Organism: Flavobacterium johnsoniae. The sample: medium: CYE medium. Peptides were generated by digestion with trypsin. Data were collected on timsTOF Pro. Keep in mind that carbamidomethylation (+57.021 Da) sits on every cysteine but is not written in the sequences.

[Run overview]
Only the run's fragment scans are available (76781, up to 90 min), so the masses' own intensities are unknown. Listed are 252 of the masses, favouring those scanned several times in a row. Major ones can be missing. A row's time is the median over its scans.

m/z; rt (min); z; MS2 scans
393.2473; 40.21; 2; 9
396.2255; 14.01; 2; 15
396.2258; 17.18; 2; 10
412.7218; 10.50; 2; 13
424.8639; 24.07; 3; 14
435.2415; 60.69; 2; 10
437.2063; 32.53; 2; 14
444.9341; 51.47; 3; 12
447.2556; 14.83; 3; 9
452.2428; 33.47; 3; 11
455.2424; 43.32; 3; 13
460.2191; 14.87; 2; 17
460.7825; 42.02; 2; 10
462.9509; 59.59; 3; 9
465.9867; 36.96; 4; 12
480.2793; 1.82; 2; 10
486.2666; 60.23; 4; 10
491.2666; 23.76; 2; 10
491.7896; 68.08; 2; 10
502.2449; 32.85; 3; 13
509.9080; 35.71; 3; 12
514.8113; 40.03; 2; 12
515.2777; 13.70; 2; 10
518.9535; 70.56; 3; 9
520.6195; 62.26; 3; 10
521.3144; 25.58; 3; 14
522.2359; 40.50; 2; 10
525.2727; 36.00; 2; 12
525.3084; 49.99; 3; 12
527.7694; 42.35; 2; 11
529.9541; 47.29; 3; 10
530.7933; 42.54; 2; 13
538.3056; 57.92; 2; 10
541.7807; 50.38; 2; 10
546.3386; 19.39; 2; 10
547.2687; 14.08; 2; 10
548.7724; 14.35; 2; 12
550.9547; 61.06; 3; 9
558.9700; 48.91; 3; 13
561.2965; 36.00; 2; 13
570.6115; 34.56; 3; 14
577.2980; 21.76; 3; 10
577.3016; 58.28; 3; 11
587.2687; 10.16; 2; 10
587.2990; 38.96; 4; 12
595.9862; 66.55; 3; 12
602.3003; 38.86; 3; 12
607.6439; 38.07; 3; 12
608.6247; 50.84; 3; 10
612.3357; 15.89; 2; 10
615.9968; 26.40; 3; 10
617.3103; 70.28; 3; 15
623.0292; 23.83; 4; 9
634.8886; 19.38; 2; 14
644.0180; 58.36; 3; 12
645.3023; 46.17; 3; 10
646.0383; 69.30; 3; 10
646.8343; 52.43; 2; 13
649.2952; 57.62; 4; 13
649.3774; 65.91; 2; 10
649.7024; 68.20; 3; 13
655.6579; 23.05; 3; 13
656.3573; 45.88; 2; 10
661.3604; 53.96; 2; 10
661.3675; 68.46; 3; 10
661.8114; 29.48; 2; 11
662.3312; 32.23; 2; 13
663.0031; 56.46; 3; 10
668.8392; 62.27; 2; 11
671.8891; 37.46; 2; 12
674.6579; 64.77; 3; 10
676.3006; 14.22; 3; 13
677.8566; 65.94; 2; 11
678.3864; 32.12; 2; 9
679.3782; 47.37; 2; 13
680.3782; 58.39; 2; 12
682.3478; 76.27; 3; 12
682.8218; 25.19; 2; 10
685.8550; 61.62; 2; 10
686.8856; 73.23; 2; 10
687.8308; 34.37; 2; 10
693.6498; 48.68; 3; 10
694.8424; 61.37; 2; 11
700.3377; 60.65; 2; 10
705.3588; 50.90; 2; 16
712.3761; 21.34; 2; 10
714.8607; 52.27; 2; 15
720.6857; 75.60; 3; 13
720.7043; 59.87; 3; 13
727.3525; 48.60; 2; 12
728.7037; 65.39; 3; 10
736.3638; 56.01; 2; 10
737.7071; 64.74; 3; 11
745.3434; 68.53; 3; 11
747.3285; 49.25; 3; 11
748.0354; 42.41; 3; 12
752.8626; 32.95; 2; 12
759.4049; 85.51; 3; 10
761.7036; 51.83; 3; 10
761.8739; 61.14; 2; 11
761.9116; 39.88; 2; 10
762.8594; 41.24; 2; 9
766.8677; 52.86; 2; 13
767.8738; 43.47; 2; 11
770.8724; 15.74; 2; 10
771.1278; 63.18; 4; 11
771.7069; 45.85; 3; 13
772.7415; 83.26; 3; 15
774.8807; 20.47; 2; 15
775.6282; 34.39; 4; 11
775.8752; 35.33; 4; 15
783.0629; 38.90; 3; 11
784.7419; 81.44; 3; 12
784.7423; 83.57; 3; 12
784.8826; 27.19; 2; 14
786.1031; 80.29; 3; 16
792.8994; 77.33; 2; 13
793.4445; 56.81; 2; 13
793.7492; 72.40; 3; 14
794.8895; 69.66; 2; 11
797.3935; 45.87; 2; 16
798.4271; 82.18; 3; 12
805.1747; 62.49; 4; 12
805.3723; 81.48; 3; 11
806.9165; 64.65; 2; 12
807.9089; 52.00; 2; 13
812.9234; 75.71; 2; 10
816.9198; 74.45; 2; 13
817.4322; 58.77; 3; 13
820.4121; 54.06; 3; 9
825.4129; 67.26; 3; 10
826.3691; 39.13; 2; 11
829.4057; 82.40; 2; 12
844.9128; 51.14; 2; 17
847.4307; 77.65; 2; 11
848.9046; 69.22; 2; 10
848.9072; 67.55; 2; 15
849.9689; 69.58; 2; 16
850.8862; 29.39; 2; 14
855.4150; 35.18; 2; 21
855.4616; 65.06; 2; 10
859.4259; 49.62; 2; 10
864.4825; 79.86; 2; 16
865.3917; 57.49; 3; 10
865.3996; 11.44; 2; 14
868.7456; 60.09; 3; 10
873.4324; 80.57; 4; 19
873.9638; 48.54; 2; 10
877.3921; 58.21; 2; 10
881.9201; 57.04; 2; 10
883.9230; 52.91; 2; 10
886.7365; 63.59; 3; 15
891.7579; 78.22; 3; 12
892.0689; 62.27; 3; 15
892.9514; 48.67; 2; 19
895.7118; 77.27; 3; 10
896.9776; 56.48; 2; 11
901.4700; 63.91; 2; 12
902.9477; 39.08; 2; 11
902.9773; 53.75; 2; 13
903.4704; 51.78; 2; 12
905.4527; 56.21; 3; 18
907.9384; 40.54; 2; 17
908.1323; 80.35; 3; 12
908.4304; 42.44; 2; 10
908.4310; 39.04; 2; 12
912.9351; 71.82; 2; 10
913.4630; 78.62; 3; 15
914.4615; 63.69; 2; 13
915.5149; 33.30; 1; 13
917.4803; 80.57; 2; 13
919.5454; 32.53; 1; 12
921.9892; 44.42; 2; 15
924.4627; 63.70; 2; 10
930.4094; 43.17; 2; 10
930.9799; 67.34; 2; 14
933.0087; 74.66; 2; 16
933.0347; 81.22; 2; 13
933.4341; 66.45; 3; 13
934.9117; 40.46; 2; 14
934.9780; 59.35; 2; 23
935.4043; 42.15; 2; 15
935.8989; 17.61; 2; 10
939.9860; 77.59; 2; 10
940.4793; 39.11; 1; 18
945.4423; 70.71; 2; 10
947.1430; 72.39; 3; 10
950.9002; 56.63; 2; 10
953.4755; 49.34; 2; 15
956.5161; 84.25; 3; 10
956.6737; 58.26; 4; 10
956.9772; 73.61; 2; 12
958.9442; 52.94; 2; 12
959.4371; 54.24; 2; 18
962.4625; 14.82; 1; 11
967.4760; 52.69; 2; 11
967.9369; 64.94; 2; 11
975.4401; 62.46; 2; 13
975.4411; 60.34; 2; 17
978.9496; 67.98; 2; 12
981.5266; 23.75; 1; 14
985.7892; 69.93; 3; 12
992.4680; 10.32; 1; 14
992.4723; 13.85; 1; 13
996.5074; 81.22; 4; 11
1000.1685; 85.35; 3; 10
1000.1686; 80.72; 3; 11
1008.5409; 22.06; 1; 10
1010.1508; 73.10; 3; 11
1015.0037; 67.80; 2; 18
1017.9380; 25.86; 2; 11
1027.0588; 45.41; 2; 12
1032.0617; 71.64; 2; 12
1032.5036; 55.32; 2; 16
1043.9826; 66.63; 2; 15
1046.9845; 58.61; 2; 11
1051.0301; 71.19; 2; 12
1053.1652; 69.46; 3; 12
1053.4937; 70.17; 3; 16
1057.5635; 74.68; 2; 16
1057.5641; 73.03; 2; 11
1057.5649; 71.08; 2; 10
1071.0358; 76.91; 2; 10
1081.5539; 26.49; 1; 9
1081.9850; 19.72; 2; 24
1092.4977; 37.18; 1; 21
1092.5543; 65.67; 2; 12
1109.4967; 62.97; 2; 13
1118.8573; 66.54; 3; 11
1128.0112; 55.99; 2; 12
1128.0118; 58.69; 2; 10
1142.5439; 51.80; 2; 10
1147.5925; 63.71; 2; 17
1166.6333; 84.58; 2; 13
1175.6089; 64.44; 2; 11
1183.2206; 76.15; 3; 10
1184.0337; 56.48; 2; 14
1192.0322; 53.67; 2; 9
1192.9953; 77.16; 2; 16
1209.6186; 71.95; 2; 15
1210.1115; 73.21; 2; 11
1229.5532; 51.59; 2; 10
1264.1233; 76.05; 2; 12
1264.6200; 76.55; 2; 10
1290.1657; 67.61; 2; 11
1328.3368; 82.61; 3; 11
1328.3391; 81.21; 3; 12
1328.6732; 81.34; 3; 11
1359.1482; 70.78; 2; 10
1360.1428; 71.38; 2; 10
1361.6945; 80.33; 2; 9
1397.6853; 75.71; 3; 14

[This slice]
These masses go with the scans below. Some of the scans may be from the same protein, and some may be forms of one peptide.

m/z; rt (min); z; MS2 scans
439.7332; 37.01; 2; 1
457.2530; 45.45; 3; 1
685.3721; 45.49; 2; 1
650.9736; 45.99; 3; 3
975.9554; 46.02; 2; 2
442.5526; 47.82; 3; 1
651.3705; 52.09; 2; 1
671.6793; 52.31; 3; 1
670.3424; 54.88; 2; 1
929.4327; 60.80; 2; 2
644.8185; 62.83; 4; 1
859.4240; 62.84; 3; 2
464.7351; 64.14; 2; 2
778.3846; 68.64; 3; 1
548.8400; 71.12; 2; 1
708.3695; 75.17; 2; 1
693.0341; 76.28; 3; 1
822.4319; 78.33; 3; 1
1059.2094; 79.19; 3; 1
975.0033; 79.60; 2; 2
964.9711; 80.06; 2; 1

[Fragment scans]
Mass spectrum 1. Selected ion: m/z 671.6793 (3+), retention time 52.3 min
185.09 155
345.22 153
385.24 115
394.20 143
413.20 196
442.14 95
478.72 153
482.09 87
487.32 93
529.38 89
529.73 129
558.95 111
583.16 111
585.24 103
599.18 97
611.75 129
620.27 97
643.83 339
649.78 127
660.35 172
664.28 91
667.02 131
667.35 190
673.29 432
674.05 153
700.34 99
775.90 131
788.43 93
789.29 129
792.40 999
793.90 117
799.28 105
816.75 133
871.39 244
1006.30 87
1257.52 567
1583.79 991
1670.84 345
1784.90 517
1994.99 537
Leading candidate: QTLSPAEQEEWNRVVAR (confidence 90%)
From: L-proline dehydrogenase (SAMN05444388_11539, A0A1M6TKJ6)
Assigned peaks:
345.22  y3
413.20  b4-NH3
643.83  y10 2+
792.40  y13 2+
1583.79  y13
1670.84  y14

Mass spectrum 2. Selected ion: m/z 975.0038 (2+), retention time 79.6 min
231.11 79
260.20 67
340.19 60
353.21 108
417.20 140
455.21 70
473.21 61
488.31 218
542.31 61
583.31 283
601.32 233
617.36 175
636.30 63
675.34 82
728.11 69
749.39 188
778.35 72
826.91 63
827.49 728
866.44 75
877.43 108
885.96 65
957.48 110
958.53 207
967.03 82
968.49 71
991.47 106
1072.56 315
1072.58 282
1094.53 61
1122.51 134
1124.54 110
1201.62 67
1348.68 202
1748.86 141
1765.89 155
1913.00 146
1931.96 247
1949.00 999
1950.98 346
Leading candidate: AIVSTEFENMPIEDILK (confidence 99%)
From: Superoxide dismutase (SAMN05444388_105342, A0A1M5PEC3)
Assigned peaks:
260.20  y2
340.19  internal PIE
417.20  internal VSTE
455.21  internal PIED
488.31  y4
583.31  b6-H2O
601.32  b6
617.36  y5
827.49  y7
877.43  b8
958.53  y8
991.47  b9
1072.58  y9
1122.51  b10
1201.62  y10
1348.68  y11
1949.00  precursor

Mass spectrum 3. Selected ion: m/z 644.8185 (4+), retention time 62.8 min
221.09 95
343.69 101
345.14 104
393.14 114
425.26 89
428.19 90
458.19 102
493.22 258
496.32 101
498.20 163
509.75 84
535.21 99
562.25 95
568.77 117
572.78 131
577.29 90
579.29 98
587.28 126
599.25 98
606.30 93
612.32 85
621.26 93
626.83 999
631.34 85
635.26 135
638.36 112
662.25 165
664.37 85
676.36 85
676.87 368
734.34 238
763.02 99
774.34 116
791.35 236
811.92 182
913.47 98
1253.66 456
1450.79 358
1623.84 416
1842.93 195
Leading candidate: ENTFIEGYGDVVSANDKVTFKDK (confidence 90%)
From: Lipoprotein (SAMN05444388_105166, A0A1M5NY67)
Assigned peaks:
221.09  internal GY
345.14  b3
393.14  internal GYGD
587.28  b5-H2O
626.83  y11 2+
638.36  y5
676.36  y12 2+
734.34  b6
774.34  b7-NH3
791.35  b7
811.92  y15 2+
1450.79  y13
1842.93  y17

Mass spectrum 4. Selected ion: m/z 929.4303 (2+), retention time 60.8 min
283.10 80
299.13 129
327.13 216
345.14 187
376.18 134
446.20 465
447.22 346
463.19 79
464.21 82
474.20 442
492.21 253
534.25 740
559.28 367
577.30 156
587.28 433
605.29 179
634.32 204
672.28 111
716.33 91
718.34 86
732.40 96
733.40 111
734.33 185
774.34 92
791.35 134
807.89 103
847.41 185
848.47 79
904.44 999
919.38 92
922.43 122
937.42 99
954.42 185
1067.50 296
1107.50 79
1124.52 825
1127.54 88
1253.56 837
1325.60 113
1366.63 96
Compared with scan 3, this peptide measures about 718.40 Da lighter. The peaks in common include that scan's b3, b6 and b7. Moved by the same mass: scan 3's y13 to 732.40 (y7 here), y17 to 1124.52 (y11 here).
Leading candidate: ENTFIEGYGDVVSANDK (confidence 99%)
From: Lipoprotein (SAMN05444388_105166, A0A1M5NY67)
Assigned peaks:
327.13  b3-H2O
345.14  b3
376.18  y3
447.22  y4
464.21  a4
474.20  b4-H2O
492.21  b4
534.25  y5
577.30  a5
587.28  b5-H2O
605.29  b5
716.33  b6-H2O
732.40  y7
734.33  b6
791.35  b7
807.89  y15 2+
847.41  y8
904.44  y9
954.42  b8
1067.50  y10
1107.50  y11-NH3
1124.52  y11
1253.56  y12

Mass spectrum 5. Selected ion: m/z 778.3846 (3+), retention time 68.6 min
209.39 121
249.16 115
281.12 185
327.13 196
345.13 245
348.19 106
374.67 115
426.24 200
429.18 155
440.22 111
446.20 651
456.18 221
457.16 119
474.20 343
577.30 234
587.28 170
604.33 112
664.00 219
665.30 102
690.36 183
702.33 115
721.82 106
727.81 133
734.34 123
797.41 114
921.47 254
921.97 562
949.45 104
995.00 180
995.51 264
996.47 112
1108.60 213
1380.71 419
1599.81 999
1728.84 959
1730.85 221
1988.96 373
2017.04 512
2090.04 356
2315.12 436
Against scan 3, the neutral mass is about 243.11 Da lighter. Recurring here: scan 3's b3 and b6. Shifted by that mass, divided by the ion's charge: that scan's y15 2+ to 690.36 (y13 2+ here), y17 to 1599.81 (y15 here).
Leading candidate: ENTFIEGYGDVVSANDKVTFK (confidence 90%)
From: Lipoprotein (SAMN05444388_105166, A0A1M5NY67)
Assigned peaks:
327.13  b3-H2O
345.13  b3
348.19  internal VTF
426.24  y7 2+
474.20  b4-H2O
587.28  b5-H2O
604.33  y11 2+
690.36  y13 2+
734.34  b6
921.47  y17 2+
995.00  y18 2+
995.51  y18 2+ iso1
1108.60  y10
1599.81  y15
1728.84  y16
2090.04  y19

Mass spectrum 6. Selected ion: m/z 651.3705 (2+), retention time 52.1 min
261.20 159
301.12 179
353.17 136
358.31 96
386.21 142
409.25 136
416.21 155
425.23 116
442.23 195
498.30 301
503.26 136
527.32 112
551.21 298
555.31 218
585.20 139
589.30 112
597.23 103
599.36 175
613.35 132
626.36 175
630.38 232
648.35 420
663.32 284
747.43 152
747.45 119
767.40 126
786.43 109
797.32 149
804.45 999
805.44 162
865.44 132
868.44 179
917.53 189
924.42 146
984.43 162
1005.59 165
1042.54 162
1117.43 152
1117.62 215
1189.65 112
Leading candidate: IAEALGVSAETIK (confidence 99%)
From: Transcriptional regulator, XRE family (Fjoh_0686, A5FM45)
Assigned peaks:
498.30  b5
527.32  a6
555.31  b6
648.35  y6
747.43  y7
786.43  y8-H2O
804.45  y8
917.53  y9
1042.54  b11
1117.62  y11

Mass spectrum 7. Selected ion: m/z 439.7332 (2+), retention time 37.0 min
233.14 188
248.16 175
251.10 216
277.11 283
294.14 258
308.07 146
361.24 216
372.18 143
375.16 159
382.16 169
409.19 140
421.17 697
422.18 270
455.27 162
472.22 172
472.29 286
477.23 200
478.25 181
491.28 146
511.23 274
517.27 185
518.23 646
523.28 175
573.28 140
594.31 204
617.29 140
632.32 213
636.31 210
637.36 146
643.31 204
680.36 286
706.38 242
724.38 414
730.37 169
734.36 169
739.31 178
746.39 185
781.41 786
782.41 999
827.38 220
Leading candidate: PGSFELTK (confidence 98%)
From: Superoxide dismutase (SAMN05444388_105342, A0A1M5PEC3)
Assigned peaks:
248.16  y2
361.24  y3
421.17  internal GSFE
477.23  internal SFEL
518.23  b5
637.36  y5
706.38  y6-H2O
724.38  y6
781.41  y7

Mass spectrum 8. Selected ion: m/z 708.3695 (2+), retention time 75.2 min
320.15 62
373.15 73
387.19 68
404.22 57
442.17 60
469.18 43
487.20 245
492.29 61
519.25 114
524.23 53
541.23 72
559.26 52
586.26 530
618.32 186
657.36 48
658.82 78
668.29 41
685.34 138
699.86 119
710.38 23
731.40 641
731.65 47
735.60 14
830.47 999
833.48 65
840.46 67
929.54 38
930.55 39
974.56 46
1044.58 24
Leading candidate: AN(-nh3)GFNVVIVDTAGR (confidence 60%); ANGFN(-nh3)VVIVDTAGR (confidence 10%); anything else (confidence 30%)
The fragments leave the site open.
From: Signal recognition particle protein (ffh, A0A1M5KVF0), if the peptide is right
Assigned peaks for the leading candidate:
373.15  b4
404.22  y4
469.18  b5-H2O
487.20  b5
519.25  y5
586.26  b6
618.32  y6
699.86  precursor-NH3 2+
731.40  y7
830.47  y8
929.54  y9
930.55  y9 iso1

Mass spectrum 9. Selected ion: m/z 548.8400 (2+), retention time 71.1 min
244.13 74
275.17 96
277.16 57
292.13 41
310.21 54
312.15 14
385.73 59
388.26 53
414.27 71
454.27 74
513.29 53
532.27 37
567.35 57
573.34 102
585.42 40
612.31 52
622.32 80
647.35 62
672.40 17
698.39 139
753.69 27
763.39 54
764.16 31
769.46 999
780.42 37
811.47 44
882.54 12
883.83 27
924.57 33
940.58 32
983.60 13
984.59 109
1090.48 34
Leading candidate: LTIPVDAVIR (confidence 99%)
From: Hypothetical lipoprotein, efflux transporter, RND family, MFP subunit (Fjoh_3072, A5FFD3)
Assigned peaks:
310.21  b3-H2O
573.34  y5
672.40  y6
769.46  y7
882.54  y8
983.60  y9

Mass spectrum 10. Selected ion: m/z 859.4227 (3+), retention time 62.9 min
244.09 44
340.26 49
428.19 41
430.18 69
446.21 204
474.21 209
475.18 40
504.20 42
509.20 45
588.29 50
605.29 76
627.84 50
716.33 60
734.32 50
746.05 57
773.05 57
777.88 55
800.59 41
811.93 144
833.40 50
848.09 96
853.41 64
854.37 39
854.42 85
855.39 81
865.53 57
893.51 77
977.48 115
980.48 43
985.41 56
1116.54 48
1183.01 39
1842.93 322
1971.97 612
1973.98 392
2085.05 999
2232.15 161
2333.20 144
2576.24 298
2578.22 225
Same neutral mass as scan 3, at another charge and at about the same time. Shared peaks include scan 3's b6, y15 2+ and y17.
Leading candidate: ENTFIEGYGDVVSANDKVTFKDK (confidence 90%)
From: Lipoprotein (SAMN05444388_105166, A0A1M5NY67)
Assigned peaks:
244.09  b2
474.21  b4-H2O
475.18  b4-NH3
605.29  b5
716.33  b6-H2O
734.32  b6
811.93  y15 2+
853.41  precursor-H2O 3+
865.53  y7
977.48  y18-H2O 2+
1842.93  y17
1971.97  y18
2085.05  y19
2232.15  y20
2333.20  y21
2576.24  precursor

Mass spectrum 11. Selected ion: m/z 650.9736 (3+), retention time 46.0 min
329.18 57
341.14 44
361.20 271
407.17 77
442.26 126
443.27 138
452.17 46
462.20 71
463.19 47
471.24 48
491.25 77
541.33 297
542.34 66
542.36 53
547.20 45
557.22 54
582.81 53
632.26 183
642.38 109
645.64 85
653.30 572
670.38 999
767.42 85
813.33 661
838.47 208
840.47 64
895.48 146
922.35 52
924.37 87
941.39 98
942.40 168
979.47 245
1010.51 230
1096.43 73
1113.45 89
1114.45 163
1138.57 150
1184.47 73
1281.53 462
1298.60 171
Leading candidate: KAEIVEPAGDQCYEWR (confidence 99%)
From: Lipoprotein (SAMN05444388_105166, A0A1M5NY67)
Assigned peaks:
329.18  b3
341.14  internal PAGD
361.20  y2
407.17  y5 2+
442.26  b4
462.20  y6-H2O 2+
471.24  internal EIVE
541.33  b5
557.22  y8 2+
632.26  y10-H2O 2+
642.38  a6
653.30  y4
670.38  b6
767.42  b7
813.33  y5
838.47  b8
895.48  b9
924.37  y6-NH3
941.39  y6
1010.51  b10
1096.43  y8-NH3
1113.45  y8
1138.57  b11
1184.47  y9
1281.53  y10
1298.60  b12

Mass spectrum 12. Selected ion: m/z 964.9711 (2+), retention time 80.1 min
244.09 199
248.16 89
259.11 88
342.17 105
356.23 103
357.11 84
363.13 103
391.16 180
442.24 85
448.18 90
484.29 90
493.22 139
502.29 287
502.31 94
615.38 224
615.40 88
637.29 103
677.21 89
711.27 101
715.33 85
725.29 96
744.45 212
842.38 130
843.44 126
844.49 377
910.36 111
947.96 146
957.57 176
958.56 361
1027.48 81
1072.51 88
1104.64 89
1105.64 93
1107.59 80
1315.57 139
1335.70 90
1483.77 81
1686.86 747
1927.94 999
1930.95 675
Leading candidate: NEFGFDDFLTQIQQVK (confidence 99%)
From: Signal recognition particle protein (ffh, A0A1M5KVF0)
Assigned peaks:
356.23  y3-H2O
391.16  b3
448.18  b4
502.31  y4
615.38  y5
843.44  y14 2+
844.49  y7
957.57  y8
1104.64  y9
1105.64  y9 iso1

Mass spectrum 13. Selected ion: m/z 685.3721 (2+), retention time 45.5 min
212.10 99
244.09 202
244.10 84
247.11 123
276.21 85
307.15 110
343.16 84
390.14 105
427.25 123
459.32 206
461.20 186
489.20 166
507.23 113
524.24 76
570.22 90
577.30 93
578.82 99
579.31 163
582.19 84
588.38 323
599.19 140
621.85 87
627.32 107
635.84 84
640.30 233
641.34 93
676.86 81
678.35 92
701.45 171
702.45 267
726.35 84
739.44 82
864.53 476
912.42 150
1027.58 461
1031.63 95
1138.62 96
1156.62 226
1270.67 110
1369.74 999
Leading candidate: VNEYYIEALKK (confidence 99%)
From: Superoxide dismutase (SAMN05444388_105342, A0A1M5PEC3)
Assigned peaks:
343.16  b3
459.32  y4
489.20  b4-NH3
570.22  internal NEYY
578.82  y9 2+
588.38  y5
627.32  y10-NH3 2+
635.84  y10 2+
676.86  precursor-NH3 2+
701.45  y6
864.53  y7
1027.58  y8
1138.62  y9-H2O
1156.62  y9
1270.67  y10
1369.74  precursor

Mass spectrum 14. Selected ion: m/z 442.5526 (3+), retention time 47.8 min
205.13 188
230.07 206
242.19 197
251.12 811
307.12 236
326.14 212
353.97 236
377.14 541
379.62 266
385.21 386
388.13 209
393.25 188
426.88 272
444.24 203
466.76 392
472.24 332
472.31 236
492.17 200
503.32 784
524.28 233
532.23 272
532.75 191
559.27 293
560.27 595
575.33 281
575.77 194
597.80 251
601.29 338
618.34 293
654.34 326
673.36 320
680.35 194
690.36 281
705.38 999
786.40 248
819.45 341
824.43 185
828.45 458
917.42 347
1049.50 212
Leading candidate: MFDNLSDKLDK (confidence 99%)
From: Signal recognition particle protein (ffh, A0A1M5KVF0)
Assigned peaks:
251.12  a2
377.14  internal FDN
466.76  y8 2+
503.32  y4
524.28  y9 2+
532.75  b9 2+
597.80  y10 2+
618.34  y5
705.38  y6

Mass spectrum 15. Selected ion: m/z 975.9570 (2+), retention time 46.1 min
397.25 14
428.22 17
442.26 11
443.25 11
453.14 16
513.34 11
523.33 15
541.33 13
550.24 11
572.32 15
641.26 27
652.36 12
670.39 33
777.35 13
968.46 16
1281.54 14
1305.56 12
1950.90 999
The same neutral mass as scan 11, at another charge and at about the same time. The peaks in common include that scan's b4, b5, b6 and y10.
Leading candidate: KAEIVEPAGDQCYEWR (confidence 60%); anything else (confidence 40%)
From: Lipoprotein (SAMN05444388_105166, A0A1M5NY67), if the peptide is right
Assigned peaks:
442.26  b4
523.33  b5-H2O
541.33  b5
641.26  y10 2+
652.36  b6-H2O
670.39  b6
1281.54  y10

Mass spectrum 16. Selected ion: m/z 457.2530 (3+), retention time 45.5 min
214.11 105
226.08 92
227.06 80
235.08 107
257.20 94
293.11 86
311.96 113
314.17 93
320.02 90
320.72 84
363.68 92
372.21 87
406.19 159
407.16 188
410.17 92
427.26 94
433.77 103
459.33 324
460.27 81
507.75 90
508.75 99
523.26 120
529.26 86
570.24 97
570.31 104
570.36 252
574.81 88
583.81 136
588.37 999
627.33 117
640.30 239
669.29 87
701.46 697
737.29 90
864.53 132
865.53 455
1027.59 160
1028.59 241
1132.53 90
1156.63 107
The same neutral mass as scan 13, at another charge and at about the same time. Shared peaks include that scan's y4, y5, y6, y7, y8 and y9.
Leading candidate: VNEYYIEALKK (confidence 99%)
From: Superoxide dismutase (SAMN05444388_105342, A0A1M5PEC3)
Assigned peaks:
214.11  b2
257.20  y2-H2O
293.11  internal EY
314.17  internal IEA
407.16  internal NEY
427.26  internal IEAL
459.33  y4
570.31  y9-NH3 2+
570.36  y5-H2O
588.37  y5
627.33  y10-NH3 2+
669.29  b5
701.46  y6
864.53  y7
1027.59  y8
1156.63  y9

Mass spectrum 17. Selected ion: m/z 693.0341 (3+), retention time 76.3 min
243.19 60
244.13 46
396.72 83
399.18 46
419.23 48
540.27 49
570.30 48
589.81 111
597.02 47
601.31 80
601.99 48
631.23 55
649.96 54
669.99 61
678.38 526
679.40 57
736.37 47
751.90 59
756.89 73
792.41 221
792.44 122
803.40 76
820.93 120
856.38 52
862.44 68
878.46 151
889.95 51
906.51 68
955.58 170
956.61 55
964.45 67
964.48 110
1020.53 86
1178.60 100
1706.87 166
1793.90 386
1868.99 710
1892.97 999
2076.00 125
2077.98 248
Leading candidate: AIVSTEFENMPIEDILKK (confidence 90%)
From: Superoxide dismutase (SAMN05444388_105342, A0A1M5PEC3)
Assigned peaks:
601.31  b6
955.58  y8
1706.87  y14
1793.90  y15
1892.97  y16

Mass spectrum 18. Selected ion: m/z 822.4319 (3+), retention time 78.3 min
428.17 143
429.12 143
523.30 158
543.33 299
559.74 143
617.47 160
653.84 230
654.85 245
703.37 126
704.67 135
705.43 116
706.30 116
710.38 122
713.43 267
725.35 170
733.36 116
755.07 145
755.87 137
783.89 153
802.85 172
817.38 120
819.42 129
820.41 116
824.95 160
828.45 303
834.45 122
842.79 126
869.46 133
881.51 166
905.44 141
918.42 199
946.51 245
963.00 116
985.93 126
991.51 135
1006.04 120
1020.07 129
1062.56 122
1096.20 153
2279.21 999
Leading candidate: ADPGSFELTKLPFAYDGLSPALR (confidence 99%)
From: Superoxide dismutase (SAMN05444388_105342, A0A1M5PEC3)
Assigned peaks:
428.17  b5
543.33  y5
653.84  y12 2+
710.38  y13 2+
713.43  y7
817.38  b8
819.42  b15 2+
824.95  y15 2+
828.45  y8
881.51  y16 2+
905.44  b17 2+
918.42  b9
991.51  y9
1062.56  y10
2279.21  y21

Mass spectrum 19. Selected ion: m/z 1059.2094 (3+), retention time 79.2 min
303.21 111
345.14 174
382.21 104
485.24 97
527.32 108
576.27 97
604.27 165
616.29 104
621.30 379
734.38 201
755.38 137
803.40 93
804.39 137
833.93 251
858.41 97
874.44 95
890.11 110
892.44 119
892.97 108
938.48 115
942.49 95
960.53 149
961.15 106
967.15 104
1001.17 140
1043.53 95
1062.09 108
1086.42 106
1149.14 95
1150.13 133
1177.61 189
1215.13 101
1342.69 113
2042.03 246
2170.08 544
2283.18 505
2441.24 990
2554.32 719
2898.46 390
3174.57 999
Leading candidate: IYSEQLSALQQEYLLATAQAASFTEDKR picked at isotope +1 (confidence 90%)
From: Hypothetical lipoprotein, efflux transporter, RND family, MFP subunit (Fjoh_3072, A5FFD3)
Assigned peaks:
303.21  y2
345.14  internal SEQ
604.27  b5-NH3
621.30  b5
734.38  b6
803.40  b7-H2O
804.39  b7-NH3
874.44  b8-H2O
892.44  b8
892.97  y16 2+
1177.61  y21 2+
2042.03  y18
2170.08  y19
2283.18  y20
2441.24  y22
2554.32  y23
2898.46  y26

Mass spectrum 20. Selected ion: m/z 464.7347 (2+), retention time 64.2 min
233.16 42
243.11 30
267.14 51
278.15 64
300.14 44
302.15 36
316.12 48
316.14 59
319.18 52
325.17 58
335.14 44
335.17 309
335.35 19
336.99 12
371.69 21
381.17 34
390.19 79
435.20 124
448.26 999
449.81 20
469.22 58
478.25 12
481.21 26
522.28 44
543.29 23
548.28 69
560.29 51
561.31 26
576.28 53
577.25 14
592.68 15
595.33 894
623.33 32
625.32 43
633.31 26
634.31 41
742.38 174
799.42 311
Leading candidate: EGFFIGMK (confidence 99%)
From: L-proline dehydrogenase (SAMN05444388_11539, A0A1M6TKJ6)
Assigned peaks:
278.15  y2
316.12  b3-H2O
335.17  y3
448.26  y4
481.21  b4
576.28  b5-H2O
595.33  y5
633.31  b6-H2O
742.38  y6
799.42  y7

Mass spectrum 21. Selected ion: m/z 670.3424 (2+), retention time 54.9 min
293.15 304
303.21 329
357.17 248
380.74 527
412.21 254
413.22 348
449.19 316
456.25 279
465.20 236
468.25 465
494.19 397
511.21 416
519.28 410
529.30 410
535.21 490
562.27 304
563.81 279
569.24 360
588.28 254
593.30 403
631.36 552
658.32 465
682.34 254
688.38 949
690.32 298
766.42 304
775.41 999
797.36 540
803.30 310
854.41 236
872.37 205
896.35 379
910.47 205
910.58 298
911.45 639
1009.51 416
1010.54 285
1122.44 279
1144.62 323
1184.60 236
Leading candidate: GVSSVLDYSVEGK (confidence 90%)
From: L-proline dehydrogenase (SAMN05444388_11539, A0A1M6TKJ6)
Assigned peaks:
412.21  b5-H2O
519.28  y5
682.34  y6
797.36  y7
1009.51  y9

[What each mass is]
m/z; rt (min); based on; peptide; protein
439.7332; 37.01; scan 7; PGSFELTK; Superoxide dismutase (A0A1M5PEC3)
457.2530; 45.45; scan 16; VNEYYIEALKK; Superoxide dismutase (A0A1M5PEC3)
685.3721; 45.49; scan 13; VNEYYIEALKK; Superoxide dismutase (A0A1M5PEC3)
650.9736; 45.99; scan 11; KAEIVEPAGDQCYEWR; Lipoprotein (A0A1M5NY67)
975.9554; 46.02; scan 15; KAEIVEPAGDQCYEWR (uncertain); Lipoprotein (A0A1M5NY67), if the peptide is right
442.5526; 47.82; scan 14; MFDNLSDKLDK; ffh
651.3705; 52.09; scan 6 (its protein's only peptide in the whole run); IAEALGVSAETIK; Transcriptional regulator, XRE family (A5FM45) (rests on one peptide)
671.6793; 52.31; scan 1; QTLSPAEQEEWNRVVAR; L-proline dehydrogenase (A0A1M6TKJ6)
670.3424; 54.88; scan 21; GVSSVLDYSVEGK; L-proline dehydrogenase (A0A1M6TKJ6)
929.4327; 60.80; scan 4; ENTFIEGYGDVVSANDK; Lipoprotein (A0A1M5NY67)
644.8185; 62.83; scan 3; ENTFIEGYGDVVSANDKVTFKDK; Lipoprotein (A0A1M5NY67)
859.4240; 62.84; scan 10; ENTFIEGYGDVVSANDKVTFKDK; Lipoprotein (A0A1M5NY67)
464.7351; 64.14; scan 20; EGFFIGMK; L-proline dehydrogenase (A0A1M6TKJ6)
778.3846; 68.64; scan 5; ENTFIEGYGDVVSANDKVTFK; Lipoprotein (A0A1M5NY67)
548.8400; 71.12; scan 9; LTIPVDAVIR; Hypothetical lipoprotein, efflux transporter, RND family, MFP subunit (A5FFD3)
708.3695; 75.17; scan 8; AN(-nh3)GFNVVIVDTAGR (uncertain); ffh, if the peptide is right
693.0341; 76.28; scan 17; AIVSTEFENMPIEDILKK; Superoxide dismutase (A0A1M5PEC3)
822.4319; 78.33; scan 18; ADPGSFELTKLPFAYDGLSPALR; Superoxide dismutase (A0A1M5PEC3)
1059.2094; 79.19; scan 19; IYSEQLSALQQEYLLATAQAASFTEDKR picked at isotope +1; Hypothetical lipoprotein, efflux transporter, RND family, MFP subunit (A5FFD3)
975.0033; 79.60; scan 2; AIVSTEFENMPIEDILK; Superoxide dismutase (A0A1M5PEC3)
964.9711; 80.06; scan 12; NEFGFDDFLTQIQQVK; ffh

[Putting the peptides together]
- Scans 1, 20 and 21: 3 peptides of L-proline dehydrogenase (SAMN05444388_11539, A0A1M6TKJ6). These scans cover residues 85-97, 146-162 and 233-240 of its 389 residues.
- Scans 2, 7, 13, 16, 17 and 18: 5 peptides of Superoxide dismutase (SAMN05444388_105342, A0A1M5PEC3). These scans cover residues 51-73, 95-112 and 246-256 of its 260 residues.
- Scans 3, 4, 5, 10 and 11: 4 peptides of Lipoprotein (SAMN05444388_105166, A0A1M5NY67). These scans cover residues 36-51 and 119-141 of its 160 residues. Scan 15 may belong here too.
- Scans 9 and 19: 2 peptides of Hypothetical lipoprotein, efflux transporter, RND family, MFP subunit (Fjoh_3072, A5FFD3). These scans cover residues 146-173 and 326-335 of its 404 residues.
- Scans 12 and 14: 2 peptides of Signal recognition particle protein (ffh, A0A1M5KVF0). These scans cover residues 1-11 and 325-340 of its 450 residues. Scan 8 may belong here too.